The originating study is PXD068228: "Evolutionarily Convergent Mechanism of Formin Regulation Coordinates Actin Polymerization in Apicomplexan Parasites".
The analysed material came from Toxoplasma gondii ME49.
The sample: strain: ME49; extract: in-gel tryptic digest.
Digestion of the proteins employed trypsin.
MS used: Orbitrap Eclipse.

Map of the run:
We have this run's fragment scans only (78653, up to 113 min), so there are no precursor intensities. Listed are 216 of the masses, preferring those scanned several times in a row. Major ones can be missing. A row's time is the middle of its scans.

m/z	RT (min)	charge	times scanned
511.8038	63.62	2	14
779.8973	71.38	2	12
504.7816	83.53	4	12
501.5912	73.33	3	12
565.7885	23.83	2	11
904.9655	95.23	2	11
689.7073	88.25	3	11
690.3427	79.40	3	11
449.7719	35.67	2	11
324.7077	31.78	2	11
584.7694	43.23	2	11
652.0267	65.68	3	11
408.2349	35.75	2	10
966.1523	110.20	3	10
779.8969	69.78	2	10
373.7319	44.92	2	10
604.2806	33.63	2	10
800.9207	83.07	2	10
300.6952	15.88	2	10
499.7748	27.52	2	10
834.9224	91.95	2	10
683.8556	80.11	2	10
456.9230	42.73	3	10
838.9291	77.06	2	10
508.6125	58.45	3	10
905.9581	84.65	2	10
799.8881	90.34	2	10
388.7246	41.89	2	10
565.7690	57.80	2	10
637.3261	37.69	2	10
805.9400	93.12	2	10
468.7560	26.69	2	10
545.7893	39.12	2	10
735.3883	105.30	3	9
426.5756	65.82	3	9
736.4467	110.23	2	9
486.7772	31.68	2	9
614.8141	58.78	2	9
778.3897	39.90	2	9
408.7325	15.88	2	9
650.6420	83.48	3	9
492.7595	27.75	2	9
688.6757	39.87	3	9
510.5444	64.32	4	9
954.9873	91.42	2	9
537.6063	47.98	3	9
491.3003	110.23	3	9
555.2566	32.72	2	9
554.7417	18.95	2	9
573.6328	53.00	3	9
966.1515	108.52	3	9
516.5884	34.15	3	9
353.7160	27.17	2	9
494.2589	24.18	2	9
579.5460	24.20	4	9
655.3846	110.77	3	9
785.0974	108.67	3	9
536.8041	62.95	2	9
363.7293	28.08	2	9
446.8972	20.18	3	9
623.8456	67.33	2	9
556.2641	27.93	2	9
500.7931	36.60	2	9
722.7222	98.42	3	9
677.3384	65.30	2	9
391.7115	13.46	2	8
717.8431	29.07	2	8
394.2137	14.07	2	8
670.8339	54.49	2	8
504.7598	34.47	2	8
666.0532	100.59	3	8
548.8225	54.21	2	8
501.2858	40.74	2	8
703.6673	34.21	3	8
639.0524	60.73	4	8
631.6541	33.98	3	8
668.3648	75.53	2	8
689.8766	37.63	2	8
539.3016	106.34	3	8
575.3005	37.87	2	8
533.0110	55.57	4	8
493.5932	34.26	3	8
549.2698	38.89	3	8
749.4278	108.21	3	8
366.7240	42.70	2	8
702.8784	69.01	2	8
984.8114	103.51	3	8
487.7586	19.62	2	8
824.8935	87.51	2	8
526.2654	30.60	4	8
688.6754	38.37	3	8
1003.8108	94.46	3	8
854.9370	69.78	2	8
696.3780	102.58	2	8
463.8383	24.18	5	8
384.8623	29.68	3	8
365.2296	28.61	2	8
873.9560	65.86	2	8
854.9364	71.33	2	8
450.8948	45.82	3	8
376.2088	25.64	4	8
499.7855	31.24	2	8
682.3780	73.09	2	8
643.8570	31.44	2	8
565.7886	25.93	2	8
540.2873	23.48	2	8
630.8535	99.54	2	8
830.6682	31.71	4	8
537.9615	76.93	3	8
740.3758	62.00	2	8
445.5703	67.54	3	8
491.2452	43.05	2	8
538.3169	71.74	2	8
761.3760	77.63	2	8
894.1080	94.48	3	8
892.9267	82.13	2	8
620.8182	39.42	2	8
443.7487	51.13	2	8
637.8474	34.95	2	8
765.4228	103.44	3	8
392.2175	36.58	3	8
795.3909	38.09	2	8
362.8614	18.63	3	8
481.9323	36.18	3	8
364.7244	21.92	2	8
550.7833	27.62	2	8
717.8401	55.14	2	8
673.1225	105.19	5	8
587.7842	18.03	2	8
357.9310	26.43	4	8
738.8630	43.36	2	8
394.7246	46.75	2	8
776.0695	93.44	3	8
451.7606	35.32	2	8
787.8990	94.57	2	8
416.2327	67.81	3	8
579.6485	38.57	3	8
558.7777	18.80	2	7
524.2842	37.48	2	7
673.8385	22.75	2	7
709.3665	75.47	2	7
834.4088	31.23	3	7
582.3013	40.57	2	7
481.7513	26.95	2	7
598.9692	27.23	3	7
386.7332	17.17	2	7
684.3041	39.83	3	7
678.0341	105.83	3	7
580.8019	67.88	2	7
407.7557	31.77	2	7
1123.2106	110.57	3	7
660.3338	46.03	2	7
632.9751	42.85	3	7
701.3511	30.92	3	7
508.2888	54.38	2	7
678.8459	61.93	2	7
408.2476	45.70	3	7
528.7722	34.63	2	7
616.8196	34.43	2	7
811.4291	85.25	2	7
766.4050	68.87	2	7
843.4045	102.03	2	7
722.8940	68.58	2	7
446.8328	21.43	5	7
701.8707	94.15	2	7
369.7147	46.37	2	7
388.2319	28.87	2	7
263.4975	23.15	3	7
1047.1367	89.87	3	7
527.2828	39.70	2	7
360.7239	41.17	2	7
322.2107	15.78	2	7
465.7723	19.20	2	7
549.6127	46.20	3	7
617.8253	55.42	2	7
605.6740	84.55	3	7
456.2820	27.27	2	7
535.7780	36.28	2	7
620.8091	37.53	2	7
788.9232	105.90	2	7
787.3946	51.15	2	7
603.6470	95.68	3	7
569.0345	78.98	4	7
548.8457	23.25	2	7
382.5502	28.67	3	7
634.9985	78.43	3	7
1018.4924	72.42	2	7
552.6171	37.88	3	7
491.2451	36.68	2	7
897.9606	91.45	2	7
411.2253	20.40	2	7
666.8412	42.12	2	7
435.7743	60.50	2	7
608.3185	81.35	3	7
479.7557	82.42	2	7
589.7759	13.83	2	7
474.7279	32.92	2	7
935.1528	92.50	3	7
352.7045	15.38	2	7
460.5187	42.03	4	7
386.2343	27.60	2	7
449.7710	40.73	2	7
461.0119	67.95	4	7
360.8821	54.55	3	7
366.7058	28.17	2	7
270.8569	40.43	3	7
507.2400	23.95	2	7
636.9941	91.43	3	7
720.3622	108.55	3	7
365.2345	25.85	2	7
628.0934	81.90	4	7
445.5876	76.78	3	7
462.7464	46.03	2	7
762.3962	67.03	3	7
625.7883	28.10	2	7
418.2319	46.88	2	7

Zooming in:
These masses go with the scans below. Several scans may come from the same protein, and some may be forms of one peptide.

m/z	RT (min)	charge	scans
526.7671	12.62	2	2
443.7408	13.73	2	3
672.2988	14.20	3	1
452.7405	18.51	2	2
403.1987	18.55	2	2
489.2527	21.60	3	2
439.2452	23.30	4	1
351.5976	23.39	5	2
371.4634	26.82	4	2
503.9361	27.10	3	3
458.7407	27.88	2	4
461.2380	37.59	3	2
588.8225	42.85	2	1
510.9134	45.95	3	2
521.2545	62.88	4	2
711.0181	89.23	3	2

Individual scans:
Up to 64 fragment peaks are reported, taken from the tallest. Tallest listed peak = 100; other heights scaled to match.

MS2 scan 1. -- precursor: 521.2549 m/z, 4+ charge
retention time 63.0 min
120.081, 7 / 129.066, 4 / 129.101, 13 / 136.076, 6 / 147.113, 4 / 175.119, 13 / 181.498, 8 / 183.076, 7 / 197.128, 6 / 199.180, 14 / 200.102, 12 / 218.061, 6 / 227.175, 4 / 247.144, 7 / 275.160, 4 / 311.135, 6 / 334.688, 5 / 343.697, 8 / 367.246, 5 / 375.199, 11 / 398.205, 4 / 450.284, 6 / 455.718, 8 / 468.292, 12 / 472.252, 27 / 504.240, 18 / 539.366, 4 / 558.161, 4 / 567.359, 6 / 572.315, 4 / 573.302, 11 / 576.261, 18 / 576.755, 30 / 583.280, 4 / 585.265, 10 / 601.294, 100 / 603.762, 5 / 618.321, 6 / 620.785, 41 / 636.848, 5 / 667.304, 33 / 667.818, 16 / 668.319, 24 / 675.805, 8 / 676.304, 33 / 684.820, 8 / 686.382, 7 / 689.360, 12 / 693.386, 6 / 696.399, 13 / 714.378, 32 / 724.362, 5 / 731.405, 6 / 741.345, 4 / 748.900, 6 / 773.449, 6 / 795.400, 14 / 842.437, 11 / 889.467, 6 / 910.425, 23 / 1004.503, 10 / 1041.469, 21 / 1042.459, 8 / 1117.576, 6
Assigned peaks: 136.076 [imm. Y], 175.119 [y1], 200.102 [internal-QA], 375.199 [y3], 398.205 [y6++], 455.718 [y7++], 472.252 [b4], 504.240 [y4], 573.302 [a5], 576.261 [y9-H2O++], 576.755 [y9-NH3++], 583.280 [b5-H2O], 585.265 [y9++], 601.294 [b5], 620.785 [y10++], 667.304 [y5], 675.805 [y11-H2O++], 676.304 [y11-NH3++], 684.820 [y11++], 686.382 [a6], 714.378 [b6], 795.400 [y6], 842.437 [b7], 910.425 [y7], 1041.469 [y8]
Proposed peptide: SRLDELQAQMDKYEAER (almost certain, 99%)
From: Brf1p family coiled coil protein (TGME49_232440, A0A125YMJ4)
Probably co-isolated: RPLTVELEELQLEQQKK [z=4] - 147.113 [y1], 367.246 [b3], 468.292 [b4], 567.359 [b5], 696.399 [b6], 773.449 [y6]

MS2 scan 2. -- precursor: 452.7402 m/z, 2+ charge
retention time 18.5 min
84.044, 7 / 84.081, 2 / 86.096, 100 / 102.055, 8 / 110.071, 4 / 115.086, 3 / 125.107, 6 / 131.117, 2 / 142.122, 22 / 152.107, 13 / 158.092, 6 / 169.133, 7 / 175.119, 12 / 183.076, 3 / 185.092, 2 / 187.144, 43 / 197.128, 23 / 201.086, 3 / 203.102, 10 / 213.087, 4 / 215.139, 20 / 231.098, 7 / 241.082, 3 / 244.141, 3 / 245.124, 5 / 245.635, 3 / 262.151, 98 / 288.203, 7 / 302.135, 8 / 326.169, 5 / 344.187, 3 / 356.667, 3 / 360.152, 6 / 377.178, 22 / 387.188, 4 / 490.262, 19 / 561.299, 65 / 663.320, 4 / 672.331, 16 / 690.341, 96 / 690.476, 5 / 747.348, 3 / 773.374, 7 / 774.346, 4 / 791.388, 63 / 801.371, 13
Assigned peaks: 84.044 [imm. E-H2O], 86.096 [imm. L/I], 102.055 [imm. E], 158.092 [y1-NH3], 175.119 [y1], 183.076 [internal-EA-H2O], 187.144 [a2], 197.128 [b2-H2O], 201.086 [internal-EA], 203.102 [internal-TE-CO], 213.087 [internal-TE-H2O], 215.139 [b2], 231.098 [internal-TE], 244.141 [y2-H2O], 245.124 [y2-NH3], 245.635 [y4++], 262.151 [y2], 302.135 [internal-TEA], 326.169 [b3-H2O], 360.152 [y3-NH3], 377.178 [y3], 387.188 [internal-AIDS], 490.262 [y4], 561.299 [y5], 672.331 [y6-H2O], 690.341 [y6], 773.374 [y7-H2O], 791.388 [y7]
Proposed peptide: LTEAIDSR (almost certain, 99%)
From: Brf1p family coiled coil protein (TGME49_232440, A0A125YMJ4)

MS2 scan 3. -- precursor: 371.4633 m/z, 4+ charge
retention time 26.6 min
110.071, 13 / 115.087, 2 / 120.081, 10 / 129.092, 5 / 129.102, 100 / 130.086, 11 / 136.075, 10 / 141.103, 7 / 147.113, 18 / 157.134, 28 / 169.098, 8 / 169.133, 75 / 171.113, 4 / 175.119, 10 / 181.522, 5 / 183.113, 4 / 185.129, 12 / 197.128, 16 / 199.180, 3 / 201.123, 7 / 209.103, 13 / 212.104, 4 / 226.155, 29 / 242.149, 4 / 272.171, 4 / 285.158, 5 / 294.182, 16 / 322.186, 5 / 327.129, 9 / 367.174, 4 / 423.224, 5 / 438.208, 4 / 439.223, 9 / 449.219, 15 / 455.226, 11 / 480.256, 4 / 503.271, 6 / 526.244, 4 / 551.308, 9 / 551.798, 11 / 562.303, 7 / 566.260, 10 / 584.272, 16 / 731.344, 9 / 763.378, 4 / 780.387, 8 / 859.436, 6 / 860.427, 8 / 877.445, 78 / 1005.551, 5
Assigned peaks: 120.081 [imm. F], 129.102 [y1-H2O], 130.086 [y1-NH3], 147.113 [y1], 157.134 [a2], 185.129 [b2], 294.182 [y2], 327.129 [internal-PND], 423.224 [y3], 439.223 [y7++], 455.226 [internal-KPND], 503.271 [y8++], 551.798 [y9++], 780.387 [y6], 859.436 [y7-H2O], 860.427 [y7-NH3], 877.445 [y7], 1005.551 [y8]
Proposed peptide: LAPVPKPNDKEFK (almost certain, 99%)
From: Brf1p family coiled coil protein (TGME49_232440, A0A125YMJ4)

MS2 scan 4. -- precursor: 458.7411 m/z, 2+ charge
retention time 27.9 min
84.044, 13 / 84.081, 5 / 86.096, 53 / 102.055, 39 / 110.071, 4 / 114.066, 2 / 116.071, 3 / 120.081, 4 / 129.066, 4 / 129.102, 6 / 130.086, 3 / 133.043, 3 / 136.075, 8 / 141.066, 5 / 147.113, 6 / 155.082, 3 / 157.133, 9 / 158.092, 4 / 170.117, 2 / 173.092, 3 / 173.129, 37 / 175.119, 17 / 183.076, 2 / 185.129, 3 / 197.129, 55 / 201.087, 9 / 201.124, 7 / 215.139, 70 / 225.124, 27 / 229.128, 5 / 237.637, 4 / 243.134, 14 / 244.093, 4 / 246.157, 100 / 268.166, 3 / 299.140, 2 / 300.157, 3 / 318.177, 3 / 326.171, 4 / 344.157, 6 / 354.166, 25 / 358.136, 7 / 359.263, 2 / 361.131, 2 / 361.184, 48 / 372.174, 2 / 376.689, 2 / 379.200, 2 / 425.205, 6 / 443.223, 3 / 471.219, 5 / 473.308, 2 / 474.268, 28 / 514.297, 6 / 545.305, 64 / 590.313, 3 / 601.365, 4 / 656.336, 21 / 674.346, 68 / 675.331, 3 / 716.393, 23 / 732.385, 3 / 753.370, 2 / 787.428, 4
Assigned peaks: 84.044 [imm. E-H2O], 86.096 [imm. L/I], 102.055 [a1], 157.133 [internal-AI-CO], 158.092 [y1-NH3], 173.092 [internal-EA-CO], 175.119 [y1], 183.076 [internal-EA-H2O], 185.129 [internal-AI], 201.087 [internal-EA], 215.139 [a2], 225.124 [b2-H2O], 229.128 [y2-NH3], 237.637 [y4++], 243.134 [b2], 246.157 [y2], 300.157 [internal-AID], 344.157 [y3-NH3], 354.166 [b3-H2O], 361.184 [y3], 372.174 [b3], 425.205 [b4-H2O], 474.268 [y4], 545.305 [y5], 656.336 [y6-H2O], 674.346 [y6], 787.428 [y7]
Proposed peptide: ELEAIDAR (almost certain, 99%)
From: Brf1p family coiled coil protein (TGME49_232440, A0A125YMJ4)

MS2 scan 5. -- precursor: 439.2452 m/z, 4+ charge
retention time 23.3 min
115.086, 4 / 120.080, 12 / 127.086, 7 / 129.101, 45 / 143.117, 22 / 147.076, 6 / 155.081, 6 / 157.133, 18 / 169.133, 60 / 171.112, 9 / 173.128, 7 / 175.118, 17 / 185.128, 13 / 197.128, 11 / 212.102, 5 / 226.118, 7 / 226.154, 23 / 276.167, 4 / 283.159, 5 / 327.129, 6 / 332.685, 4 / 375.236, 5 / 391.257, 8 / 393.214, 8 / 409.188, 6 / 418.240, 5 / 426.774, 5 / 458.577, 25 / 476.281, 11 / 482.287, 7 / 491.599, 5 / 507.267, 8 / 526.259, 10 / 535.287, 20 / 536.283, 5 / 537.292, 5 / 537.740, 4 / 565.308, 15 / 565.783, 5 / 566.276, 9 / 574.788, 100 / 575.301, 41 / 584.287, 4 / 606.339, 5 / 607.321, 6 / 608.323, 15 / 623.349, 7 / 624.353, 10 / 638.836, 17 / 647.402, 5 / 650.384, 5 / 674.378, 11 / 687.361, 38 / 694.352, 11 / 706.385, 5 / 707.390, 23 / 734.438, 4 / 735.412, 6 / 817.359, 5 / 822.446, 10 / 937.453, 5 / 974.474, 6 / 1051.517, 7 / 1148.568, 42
Relative to scan 3, this peptide measures about 271.13 Da heavier. Recurring here: scan 3's b2. Shifted by that mass: that scan's y1 to 418.240 (y3 here), y2 to 565.308 (y4 here), y3 to 694.352 (y5 here), y6 to 1051.517 (y8 here), y7 to 1148.568 (y9 here).
Assigned peaks: 120.080 [imm. F], 157.133 [a2], 169.133 [internal-PV-CO], 175.118 [y1], 185.128 [b2], 197.128 [internal-PV], 212.102 [internal-PN], 226.154 [internal-PK], 283.159 [y4++], 327.129 [internal-PND], 393.214 [y13++++], 418.240 [y3], 458.577 [y11+++], 491.599 [y12+++], 526.259 [y8++], 565.308 [y4], 565.783 [y9-H2O++], 566.276 [y9-NH3++], 574.788 [y9++], 638.836 [y10++], 687.361 [y11++], 694.352 [y5], 822.446 [y6], 1051.517 [y8], 1148.568 [y9]
Proposed peptide: LAPVPKPNDKEFKDR (almost certain, 99%)
From: Brf1p family coiled coil protein (TGME49_232440, A0A125YMJ4)

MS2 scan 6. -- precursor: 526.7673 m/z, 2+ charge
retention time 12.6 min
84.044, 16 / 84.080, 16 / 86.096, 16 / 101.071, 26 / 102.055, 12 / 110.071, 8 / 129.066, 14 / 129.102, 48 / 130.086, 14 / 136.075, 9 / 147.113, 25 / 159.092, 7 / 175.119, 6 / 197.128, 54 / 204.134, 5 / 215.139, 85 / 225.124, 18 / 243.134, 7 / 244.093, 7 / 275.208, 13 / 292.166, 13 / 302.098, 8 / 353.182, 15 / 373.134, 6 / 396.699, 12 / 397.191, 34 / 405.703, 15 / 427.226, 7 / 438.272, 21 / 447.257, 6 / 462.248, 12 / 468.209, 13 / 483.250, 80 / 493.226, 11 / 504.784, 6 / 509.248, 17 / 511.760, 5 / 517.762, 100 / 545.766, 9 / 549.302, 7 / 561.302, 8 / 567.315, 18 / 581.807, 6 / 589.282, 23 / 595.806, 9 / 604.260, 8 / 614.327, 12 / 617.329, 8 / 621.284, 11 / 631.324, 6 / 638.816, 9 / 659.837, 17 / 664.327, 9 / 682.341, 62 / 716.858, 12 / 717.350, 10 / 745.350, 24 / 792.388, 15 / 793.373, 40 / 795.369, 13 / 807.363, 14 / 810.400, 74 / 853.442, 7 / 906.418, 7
Assigned peaks: 84.044 [imm. E-H2O], 84.080 [imm. K-NH3], 86.096 [imm. L/I], 101.071 [imm. Q], 102.055 [a1], 129.102 [y1-H2O], 130.086 [y1-NH3], 136.075 [imm. Y], 147.113 [y1], 215.139 [a2], 225.124 [b2-H2O], 243.134 [b2], 244.093 [internal-QD], 275.208 [y2], 292.166 [internal-YK], 353.182 [b3-H2O], 373.134 [internal-QDE], 396.699 [y6-H2O++], 397.191 [y6-NH3++], 405.703 [y6++], 438.272 [y3], 462.248 [y7++], 468.209 [b4-H2O], 517.762 [p-H2O++], 549.302 [y4-H2O], 567.315 [y4], 664.327 [y5-H2O], 682.341 [y5], 792.388 [y6-H2O], 793.373 [y6-NH3], 810.400 [y6], 906.418 [b7]
Proposed peptide: EIQDEYKK (almost certain, 99%)
From: Brf1p family coiled coil protein (TGME49_232440, A0A125YMJ4)

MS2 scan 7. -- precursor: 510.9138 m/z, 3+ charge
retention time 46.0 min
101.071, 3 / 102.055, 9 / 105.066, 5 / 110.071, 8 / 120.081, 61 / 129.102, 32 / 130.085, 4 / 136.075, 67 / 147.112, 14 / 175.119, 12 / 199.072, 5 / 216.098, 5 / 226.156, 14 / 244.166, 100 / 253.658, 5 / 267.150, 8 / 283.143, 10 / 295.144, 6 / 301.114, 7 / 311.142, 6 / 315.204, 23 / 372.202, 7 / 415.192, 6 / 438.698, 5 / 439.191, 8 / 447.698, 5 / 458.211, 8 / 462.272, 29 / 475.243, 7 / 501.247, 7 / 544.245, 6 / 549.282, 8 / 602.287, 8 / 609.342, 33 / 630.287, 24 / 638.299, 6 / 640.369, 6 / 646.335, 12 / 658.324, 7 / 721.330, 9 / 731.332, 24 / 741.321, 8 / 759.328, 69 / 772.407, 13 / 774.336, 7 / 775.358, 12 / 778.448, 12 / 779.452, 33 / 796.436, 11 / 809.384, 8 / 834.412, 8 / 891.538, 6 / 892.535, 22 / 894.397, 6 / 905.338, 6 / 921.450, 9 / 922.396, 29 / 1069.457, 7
Assigned peaks: 101.071 [imm. Q], 102.055 [imm. E], 120.081 [imm. F], 129.102 [y1-H2O], 130.085 [y1-NH3], 136.075 [imm. Y], 147.112 [y1], 199.072 [b2-NH3], 216.098 [b2], 226.156 [y2-H2O], 244.166 [y2], 267.150 [internal-FF-CO], 283.143 [internal-YF-CO], 295.144 [internal-FF], 311.142 [internal-YF], 315.204 [y3], 372.202 [b3], 415.192 [internal-REE], 458.211 [internal-YFF], 462.272 [y4], 501.247 [b4], 602.287 [a5], 609.342 [y5], 630.287 [b5], 658.324 [y10++], 731.332 [a6], 741.321 [b6-H2O], 759.328 [b6], 772.407 [y6], 894.397 [a7], 922.396 [b7], 1069.457 [b8]
Proposed peptide: SQREEEYFFAPK (almost certain, 99%)
From: Brf1p family coiled coil protein (TGME49_232440, A0A125YMJ4)

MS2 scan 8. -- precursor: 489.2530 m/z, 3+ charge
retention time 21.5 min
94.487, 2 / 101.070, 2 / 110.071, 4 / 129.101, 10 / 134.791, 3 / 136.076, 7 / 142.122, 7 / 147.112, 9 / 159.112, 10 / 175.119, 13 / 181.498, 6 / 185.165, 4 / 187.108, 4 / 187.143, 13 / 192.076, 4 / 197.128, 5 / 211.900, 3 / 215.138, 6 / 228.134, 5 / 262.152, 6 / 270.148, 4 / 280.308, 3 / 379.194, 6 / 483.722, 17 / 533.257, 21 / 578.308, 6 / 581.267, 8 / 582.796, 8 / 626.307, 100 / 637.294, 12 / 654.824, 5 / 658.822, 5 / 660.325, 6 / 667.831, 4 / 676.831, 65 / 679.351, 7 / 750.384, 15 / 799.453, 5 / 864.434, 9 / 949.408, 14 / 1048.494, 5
Assigned peaks: 136.076 [imm. Y], 159.112 [internal-SV-CO], 175.119 [y1], 187.108 [internal-SV], 187.143 [a2], 197.128 [b2-H2O], 215.138 [b2], 483.722 [y8++], 533.257 [y9++], 581.267 [y4], 582.796 [y10++], 626.307 [y11++], 667.831 [y12-H2O++], 676.831 [y12++], 949.408 [y8-NH3]
Proposed peptide: ITSVVGGRDEYNR (almost certain, 99%)
From: Brf1p family coiled coil protein (TGME49_232440, A0A125YMJ4)

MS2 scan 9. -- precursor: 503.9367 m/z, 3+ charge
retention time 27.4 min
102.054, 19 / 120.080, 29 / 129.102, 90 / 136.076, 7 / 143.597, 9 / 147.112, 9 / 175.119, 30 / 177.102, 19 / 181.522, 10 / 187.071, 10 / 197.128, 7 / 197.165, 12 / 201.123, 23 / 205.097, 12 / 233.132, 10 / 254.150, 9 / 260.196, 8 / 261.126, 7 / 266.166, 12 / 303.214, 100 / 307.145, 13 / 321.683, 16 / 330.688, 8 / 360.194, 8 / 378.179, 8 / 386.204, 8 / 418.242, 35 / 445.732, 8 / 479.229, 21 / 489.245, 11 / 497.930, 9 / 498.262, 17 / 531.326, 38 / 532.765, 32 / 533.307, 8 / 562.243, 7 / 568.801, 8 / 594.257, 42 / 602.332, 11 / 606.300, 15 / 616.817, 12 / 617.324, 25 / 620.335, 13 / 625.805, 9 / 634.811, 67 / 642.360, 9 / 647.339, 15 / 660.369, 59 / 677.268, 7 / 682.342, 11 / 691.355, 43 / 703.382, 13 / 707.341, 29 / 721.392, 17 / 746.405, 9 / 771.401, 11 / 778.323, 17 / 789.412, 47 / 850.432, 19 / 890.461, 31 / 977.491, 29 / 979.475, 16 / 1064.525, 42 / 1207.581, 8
Assigned peaks: 102.054 [imm. E], 120.080 [imm. F], 143.597 [y2-NH3++], 175.119 [y1], 177.102 [internal-GF-CO], 205.097 [internal-GF], 266.166 [y4++], 303.214 [y2], 321.683 [y5-H2O++], 330.688 [y5++], 386.204 [y6-H2O++], 418.242 [y3], 445.732 [y7++], 489.245 [y8++], 497.930 [p-H2O+++], 498.262 [p-NH3+++], 531.326 [y4], 532.765 [y9++], 533.307 [b5], 602.332 [b6-H2O], 606.300 [y10++], 625.805 [y11-H2O++], 634.811 [y11++], 642.360 [y5-H2O], 660.369 [y5], 682.342 [y12-H2O++], 691.355 [y12++], 703.382 [b7-H2O], 721.392 [b7], 771.401 [y6-H2O], 789.412 [y6], 850.432 [b8], 890.461 [y7], 977.491 [y8], 979.475 [b9], 1064.525 [y9], 1207.581 [b11]
Proposed peptide: KLGFSSTEEIDKR (almost certain, 99%)
From: Brf1p family coiled coil protein (TGME49_232440, A0A125YMJ4)

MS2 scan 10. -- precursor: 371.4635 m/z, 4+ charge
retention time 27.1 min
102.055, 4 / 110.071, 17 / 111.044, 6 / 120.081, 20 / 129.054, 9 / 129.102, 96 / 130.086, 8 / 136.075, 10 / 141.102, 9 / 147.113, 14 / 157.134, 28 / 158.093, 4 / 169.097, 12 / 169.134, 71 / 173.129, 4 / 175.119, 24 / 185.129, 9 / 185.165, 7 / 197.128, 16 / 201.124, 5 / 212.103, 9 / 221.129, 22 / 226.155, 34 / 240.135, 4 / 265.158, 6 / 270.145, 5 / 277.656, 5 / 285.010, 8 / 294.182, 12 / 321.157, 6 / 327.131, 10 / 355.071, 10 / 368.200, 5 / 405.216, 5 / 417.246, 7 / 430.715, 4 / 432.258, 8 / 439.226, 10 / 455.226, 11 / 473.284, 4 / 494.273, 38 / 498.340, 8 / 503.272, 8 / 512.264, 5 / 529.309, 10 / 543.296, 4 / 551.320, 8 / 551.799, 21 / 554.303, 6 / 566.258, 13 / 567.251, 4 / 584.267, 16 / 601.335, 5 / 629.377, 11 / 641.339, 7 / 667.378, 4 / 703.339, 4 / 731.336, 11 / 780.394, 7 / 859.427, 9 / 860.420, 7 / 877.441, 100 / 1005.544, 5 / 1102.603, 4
Same precursor as scan 3. Shared peaks include scan 3's y1, y2, y6, y7, y7++, y8, y8++ and y9++.
Assigned peaks: 102.055 [imm. E], 120.081 [imm. F], 129.102 [y1-H2O], 130.086 [y1-NH3], 147.113 [y1], 157.134 [a2], 185.129 [b2], 294.182 [y2], 327.131 [internal-PND], 368.200 [y9+++], 405.216 [y3-H2O], 430.715 [y7-NH3++], 439.226 [y7++], 455.226 [internal-KPND], 494.273 [y8-H2O++], 503.272 [y8++], 543.296 [y9-NH3++], 551.320 [y4], 551.799 [y9++], 584.267 [internal-PNDKE], 601.335 [y10++], 641.339 [y11-NH3++], 731.336 [internal-PNDKEF], 780.394 [y6], 859.427 [y7-H2O], 860.420 [y7-NH3], 877.441 [y7], 1005.544 [y8], 1102.603 [y9]
Proposed peptide: LAPVPKPNDKEFK (almost certain, 99%)
From: Brf1p family coiled coil protein (TGME49_232440, A0A125YMJ4)

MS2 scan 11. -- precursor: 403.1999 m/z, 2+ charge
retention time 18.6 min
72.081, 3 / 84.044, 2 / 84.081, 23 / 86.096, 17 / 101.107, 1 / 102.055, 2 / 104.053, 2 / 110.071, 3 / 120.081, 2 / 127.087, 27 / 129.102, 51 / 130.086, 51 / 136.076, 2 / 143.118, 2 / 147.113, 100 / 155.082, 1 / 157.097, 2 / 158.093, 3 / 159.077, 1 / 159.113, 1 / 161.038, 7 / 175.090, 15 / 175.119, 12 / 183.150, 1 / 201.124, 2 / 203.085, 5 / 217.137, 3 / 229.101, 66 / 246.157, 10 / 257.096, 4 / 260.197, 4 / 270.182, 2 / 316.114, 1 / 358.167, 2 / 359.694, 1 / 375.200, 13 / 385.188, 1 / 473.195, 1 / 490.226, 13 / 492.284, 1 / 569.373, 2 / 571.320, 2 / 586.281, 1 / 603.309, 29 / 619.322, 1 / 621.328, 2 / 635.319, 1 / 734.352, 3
Assigned peaks: 84.044 [imm. E-H2O], 86.096 [imm. L/I], 102.055 [imm. E], 104.053 [imm. M], 158.093 [y1-NH3], 175.090 [a2], 175.119 [y1], 203.085 [b2], 246.157 [y2], 316.114 [internal-DEA], 375.200 [y3], 473.195 [y4-NH3], 490.226 [y4], 586.281 [y5-NH3], 603.309 [y5], 734.352 [y6]
Proposed peptide: AMLDEAR (highly likely, 90%)
From: Brf1p family coiled coil protein (TGME49_232440, A0A125YMJ4)

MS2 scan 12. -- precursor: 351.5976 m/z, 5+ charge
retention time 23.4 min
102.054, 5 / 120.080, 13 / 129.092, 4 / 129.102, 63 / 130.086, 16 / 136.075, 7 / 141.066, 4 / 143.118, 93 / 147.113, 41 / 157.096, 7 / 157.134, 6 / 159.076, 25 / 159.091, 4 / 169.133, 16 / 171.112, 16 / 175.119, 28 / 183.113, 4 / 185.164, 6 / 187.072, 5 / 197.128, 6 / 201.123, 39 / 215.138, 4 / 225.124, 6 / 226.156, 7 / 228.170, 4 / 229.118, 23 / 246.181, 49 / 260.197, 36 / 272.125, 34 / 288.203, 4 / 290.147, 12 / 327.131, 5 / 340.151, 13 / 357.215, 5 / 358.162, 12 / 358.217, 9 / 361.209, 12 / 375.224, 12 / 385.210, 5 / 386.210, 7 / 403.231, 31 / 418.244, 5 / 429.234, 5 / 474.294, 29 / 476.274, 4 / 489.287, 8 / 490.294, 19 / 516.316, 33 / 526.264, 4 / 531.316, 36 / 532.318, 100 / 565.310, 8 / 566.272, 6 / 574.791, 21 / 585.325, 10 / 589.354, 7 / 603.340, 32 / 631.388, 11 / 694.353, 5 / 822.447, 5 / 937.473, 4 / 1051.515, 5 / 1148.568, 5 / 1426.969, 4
The same neutral mass as scan 5, in a different charge state and at about the same time. The peaks in common include scan 5's y3, y4, y5, y6, y8, y8++, y9 and y9++.
Assigned peaks: 102.054 [imm. E], 120.080 [imm. F], 157.134 [a2], 175.119 [y1], 290.147 [y2], 418.244 [y3], 526.264 [y8++], 565.310 [y4], 566.272 [y9-NH3++], 574.791 [y9++], 585.325 [p+++], 694.353 [y5], 822.447 [y6], 937.473 [y7], 1051.515 [y8], 1148.568 [y9]
Proposed peptide: LAPVPKPNDKEFKDR (highly likely, 90%)
From: Brf1p family coiled coil protein (TGME49_232440, A0A125YMJ4)

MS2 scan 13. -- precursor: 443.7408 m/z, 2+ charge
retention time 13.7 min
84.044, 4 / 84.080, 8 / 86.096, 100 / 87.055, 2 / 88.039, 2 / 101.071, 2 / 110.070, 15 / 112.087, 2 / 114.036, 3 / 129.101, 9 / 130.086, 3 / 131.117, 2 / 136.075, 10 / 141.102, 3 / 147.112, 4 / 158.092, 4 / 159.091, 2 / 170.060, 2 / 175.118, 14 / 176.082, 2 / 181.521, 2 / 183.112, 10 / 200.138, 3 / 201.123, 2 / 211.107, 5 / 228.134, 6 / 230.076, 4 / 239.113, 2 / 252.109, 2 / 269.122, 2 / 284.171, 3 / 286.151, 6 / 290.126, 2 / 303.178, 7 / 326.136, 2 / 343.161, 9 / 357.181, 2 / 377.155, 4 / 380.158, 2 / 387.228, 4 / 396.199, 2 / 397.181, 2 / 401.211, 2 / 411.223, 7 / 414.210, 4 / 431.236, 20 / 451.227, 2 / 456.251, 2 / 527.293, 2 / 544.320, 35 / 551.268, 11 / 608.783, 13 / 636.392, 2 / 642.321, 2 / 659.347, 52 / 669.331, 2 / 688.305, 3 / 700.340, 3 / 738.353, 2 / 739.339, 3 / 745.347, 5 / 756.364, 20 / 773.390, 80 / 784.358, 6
Assigned peaks: 84.044 [imm. Q-NH3], 86.096 [imm. L/I], 87.055 [imm. N], 88.039 [imm. D], 101.071 [imm. Q], 112.087 [imm. R-NH3], 158.092 [y1-NH3], 175.118 [y1], 200.138 [a2], 211.107 [b2-NH3], 228.134 [b2], 230.076 [internal-ND], 286.151 [y2-NH3], 303.178 [y2], 326.136 [b3-NH3], 343.161 [b3], 414.210 [y3-NH3], 431.236 [y3], 527.293 [y4-NH3], 544.320 [y4], 642.321 [y5-NH3], 659.347 [y5], 756.364 [y6-NH3], 773.390 [y6]
Proposed peptide: INDLQQR (almost certain, 99%)
From: Brf1p family coiled coil protein (TGME49_232440, A0A125YMJ4)

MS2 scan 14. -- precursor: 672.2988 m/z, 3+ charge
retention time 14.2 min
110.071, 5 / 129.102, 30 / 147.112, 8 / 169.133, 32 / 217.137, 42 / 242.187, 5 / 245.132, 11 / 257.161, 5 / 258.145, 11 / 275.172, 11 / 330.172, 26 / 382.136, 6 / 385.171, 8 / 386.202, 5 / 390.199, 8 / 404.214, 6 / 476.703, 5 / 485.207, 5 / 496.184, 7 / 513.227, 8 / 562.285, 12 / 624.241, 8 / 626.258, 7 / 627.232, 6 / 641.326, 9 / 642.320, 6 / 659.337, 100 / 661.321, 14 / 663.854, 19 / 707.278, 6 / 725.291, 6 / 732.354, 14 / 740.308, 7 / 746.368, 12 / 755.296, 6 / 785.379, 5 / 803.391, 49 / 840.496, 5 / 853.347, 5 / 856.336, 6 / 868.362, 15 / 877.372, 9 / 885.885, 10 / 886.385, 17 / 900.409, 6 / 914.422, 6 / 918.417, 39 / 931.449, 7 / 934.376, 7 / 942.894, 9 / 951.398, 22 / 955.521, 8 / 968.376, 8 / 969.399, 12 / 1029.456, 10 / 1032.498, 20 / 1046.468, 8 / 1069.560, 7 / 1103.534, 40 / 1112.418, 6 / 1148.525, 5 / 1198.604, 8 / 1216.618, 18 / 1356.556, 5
Assigned peaks: 110.071 [imm. H], 129.102 [y1-H2O], 147.112 [y1], 217.137 [a2], 245.132 [b2], 257.161 [y2-H2O], 258.145 [y2-NH3], 275.172 [y2], 330.172 [y6++], 382.136 [internal-DEH], 385.171 [internal-PGTE], 386.202 [y3-H2O], 404.214 [y3], 476.703 [b8-NH3++], 485.207 [b8++], 513.227 [internal-PGTEQ], 562.285 [y5], 626.258 [b5], 641.326 [y6-H2O], 642.320 [y6-NH3], 659.337 [y6], 740.308 [b6], 746.368 [y7], 785.379 [y8-H2O], 803.391 [y8], 868.362 [b7], 877.372 [y16-NH3++], 885.885 [y16++], 886.385 [y16++ isotope], 900.409 [y9-H2O], 918.417 [y9], 942.894 [y17-NH3++], 951.398 [y17++], 969.399 [b8], 1029.456 [y10-NH3], 1046.468 [y10], 1356.556 [b12]
Proposed peptide: IMDEHNQTQDGSPGTEQK (almost certain, 99%)
From: Brf1p family coiled coil protein (TGME49_232440, A0A125YMJ4)
Probably co-isolated: KLATQAAGVDNEK [z=2] - 242.187 [b2], 390.199 [y3], 732.354 [y7], 840.496 [b9], 931.449 [y9], 955.521 [b10], 1032.498 [y10], 1069.560 [b11], 1103.534 [y11], 1198.604 [b12], 1216.618 [y12]

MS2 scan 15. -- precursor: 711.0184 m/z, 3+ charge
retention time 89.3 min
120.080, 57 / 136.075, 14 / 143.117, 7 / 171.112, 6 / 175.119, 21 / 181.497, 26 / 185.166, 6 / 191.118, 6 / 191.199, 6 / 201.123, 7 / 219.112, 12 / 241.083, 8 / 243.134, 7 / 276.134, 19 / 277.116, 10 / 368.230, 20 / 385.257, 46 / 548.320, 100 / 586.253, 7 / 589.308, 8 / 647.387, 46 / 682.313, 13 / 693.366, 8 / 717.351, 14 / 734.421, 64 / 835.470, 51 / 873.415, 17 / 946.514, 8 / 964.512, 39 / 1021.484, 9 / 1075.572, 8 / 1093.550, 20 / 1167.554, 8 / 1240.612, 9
Assigned peaks: 120.080 [imm. F], 136.075 [imm. Y], 143.117 [internal-GL-CO], 171.112 [internal-GL], 175.119 [y1], 191.118 [a2], 219.112 [b2], 243.134 [internal-LE], 276.134 [b3], 277.116 [internal-FE], 368.230 [y3-NH3], 385.257 [y3], 548.320 [y4], 647.387 [y5], 717.351 [b8], 734.421 [y6], 835.470 [y7], 873.415 [b10-H2O], 946.514 [y8-H2O], 964.512 [y8], 1093.550 [y9], 1240.612 [y10]
Proposed peptide: FAGLEAGASSFEETSVYPLR (almost certain, 99%)
From: Brf1p family coiled coil protein (TGME49_232440, A0A125YMJ4)

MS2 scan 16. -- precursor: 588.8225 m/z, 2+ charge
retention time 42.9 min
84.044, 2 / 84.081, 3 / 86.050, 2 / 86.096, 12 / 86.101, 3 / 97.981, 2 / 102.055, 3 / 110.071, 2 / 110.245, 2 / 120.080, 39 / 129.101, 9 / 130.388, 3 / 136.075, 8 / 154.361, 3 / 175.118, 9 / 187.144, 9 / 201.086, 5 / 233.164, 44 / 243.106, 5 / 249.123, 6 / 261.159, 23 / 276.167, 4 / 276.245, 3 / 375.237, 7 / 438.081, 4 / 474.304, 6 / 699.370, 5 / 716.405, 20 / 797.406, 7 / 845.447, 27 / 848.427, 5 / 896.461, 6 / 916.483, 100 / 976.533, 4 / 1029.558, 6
Assigned peaks: 84.044 [imm. E-H2O], 86.096 [imm. L/I], 102.055 [imm. E], 120.080 [imm. F], 175.118 [y1], 201.086 [internal-AE], 233.164 [a2], 261.159 [b2], 276.167 [y2], 375.237 [y3], 474.304 [y4], 699.370 [y6-NH3], 716.405 [y6], 845.447 [y7], 916.483 [y8], 1029.558 [y9]
Proposed peptide: FLAEQNVVTR (almost certain, 99%)
From: Phosphatidylinositol-specific phospholipase C X domain-containing protein (TGME49_315080, S8GBS0)

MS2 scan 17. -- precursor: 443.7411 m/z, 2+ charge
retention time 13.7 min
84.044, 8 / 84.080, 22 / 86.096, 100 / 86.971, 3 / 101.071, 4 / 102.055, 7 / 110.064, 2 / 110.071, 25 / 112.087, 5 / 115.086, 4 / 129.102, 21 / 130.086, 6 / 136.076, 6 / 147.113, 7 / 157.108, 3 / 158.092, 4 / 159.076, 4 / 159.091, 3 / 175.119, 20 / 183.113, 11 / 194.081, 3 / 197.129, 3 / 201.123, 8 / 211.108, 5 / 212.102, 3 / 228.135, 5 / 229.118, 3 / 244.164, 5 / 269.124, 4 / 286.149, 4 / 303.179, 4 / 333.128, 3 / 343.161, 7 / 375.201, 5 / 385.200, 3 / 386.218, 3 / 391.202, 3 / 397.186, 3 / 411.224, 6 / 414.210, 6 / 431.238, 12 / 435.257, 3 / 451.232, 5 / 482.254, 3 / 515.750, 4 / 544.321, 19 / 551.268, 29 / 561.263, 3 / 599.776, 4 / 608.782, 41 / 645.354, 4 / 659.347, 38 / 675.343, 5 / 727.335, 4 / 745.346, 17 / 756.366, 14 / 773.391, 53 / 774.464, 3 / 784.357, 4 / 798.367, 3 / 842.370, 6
The same precursor as scan 13 and at about the same time. The peaks in common include that scan's b2, b3, y1, y2, y3, y4, y5 and y6.
Assigned peaks: 84.044 [imm. Q-NH3], 86.096 [imm. L/I], 101.071 [imm. Q], 112.087 [imm. R-NH3], 157.108 [y1-H2O], 158.092 [y1-NH3], 175.119 [y1], 201.123 [internal-DL-CO], 211.108 [b2-NH3], 228.135 [b2], 229.118 [internal-DL], 286.149 [y2-NH3], 303.179 [y2], 343.161 [b3], 414.210 [y3-NH3], 431.238 [y3], 544.321 [y4], 659.347 [y5], 756.366 [y6-NH3], 773.391 [y6]
Proposed peptide: INDLQQR (almost certain, 99%)
From: Brf1p family coiled coil protein (TGME49_232440, A0A125YMJ4)

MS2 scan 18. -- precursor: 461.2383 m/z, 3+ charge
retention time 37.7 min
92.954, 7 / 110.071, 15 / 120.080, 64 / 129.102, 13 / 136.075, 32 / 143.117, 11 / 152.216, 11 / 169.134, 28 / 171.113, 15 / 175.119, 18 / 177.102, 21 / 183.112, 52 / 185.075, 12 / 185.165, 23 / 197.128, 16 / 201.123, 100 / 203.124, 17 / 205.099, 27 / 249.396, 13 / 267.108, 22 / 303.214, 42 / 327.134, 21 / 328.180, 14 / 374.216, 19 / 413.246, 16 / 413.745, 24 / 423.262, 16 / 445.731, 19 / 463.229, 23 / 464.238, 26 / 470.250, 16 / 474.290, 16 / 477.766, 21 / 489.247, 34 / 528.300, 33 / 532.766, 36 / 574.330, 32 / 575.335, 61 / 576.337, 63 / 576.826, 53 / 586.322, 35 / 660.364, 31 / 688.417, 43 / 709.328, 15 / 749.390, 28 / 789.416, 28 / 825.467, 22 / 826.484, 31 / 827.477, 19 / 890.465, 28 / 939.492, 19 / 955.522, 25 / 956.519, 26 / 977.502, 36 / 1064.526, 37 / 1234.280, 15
Compared with scan 9, the neutral mass is about 128.10 Da lighter. Recurring here: scan 9's y5, y6, y7, y7++, y8, y8++, y9 and y9++.
Assigned peaks: 120.080 [imm. F], 143.117 [a2], 171.113 [b2], 175.119 [y1], 303.214 [y2], 445.731 [y7++], 489.247 [y8++], 532.766 [y9++], 660.364 [y5], 789.416 [y6], 890.465 [y7], 977.502 [y8], 1064.526 [y9]
Proposed peptide: LGFSSTEEIDKR (almost certain, 99%)
From: Brf1p family coiled coil protein (TGME49_232440, A0A125YMJ4)

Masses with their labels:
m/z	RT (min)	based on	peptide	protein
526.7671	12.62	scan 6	EIQDEYKK	Brf1p family coiled coil protein (A0A125YMJ4)
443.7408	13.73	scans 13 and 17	INDLQQR	Brf1p family coiled coil protein (A0A125YMJ4)
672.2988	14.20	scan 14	IMDEHNQTQDGSPGTEQK	Brf1p family coiled coil protein (A0A125YMJ4)
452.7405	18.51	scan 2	LTEAIDSR	Brf1p family coiled coil protein (A0A125YMJ4)
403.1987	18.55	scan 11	AMLDEAR	Brf1p family coiled coil protein (A0A125YMJ4)
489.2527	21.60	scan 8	ITSVVGGRDEYNR	Brf1p family coiled coil protein (A0A125YMJ4)
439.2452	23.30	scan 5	LAPVPKPNDKEFKDR	Brf1p family coiled coil protein (A0A125YMJ4)
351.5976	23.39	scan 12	LAPVPKPNDKEFKDR	Brf1p family coiled coil protein (A0A125YMJ4)
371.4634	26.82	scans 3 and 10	LAPVPKPNDKEFK	Brf1p family coiled coil protein (A0A125YMJ4)
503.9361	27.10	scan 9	KLGFSSTEEIDKR	Brf1p family coiled coil protein (A0A125YMJ4)
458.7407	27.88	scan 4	ELEAIDAR	Brf1p family coiled coil protein (A0A125YMJ4)
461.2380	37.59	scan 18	LGFSSTEEIDKR	Brf1p family coiled coil protein (A0A125YMJ4)
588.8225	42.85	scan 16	FLAEQNVVTR	Phosphatidylinositol-specific phospholipase C X domain-containing protein (S8GBS0)
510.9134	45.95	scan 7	SQREEEYFFAPK	Brf1p family coiled coil protein (A0A125YMJ4)
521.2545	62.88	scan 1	SRLDELQAQMDKYEAER	Brf1p family coiled coil protein (A0A125YMJ4)
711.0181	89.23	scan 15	FAGLEAGASSFEETSVYPLR	Brf1p family coiled coil protein (A0A125YMJ4)

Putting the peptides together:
- Scans 1, 2, 3, 4, 5, 6, 7, 8, 9, 10, 11, 12, 13, 14, 15, 17 and 18: 14 peptides of Brf1p family coiled coil protein (TGME49_232440, A0A125YMJ4). These scans cover residues 20-34, 49-68, 75-91, 94-101, 118-130, 168-194, 248-255, 320-337, 354-365 and 441-448 of its 468 residues.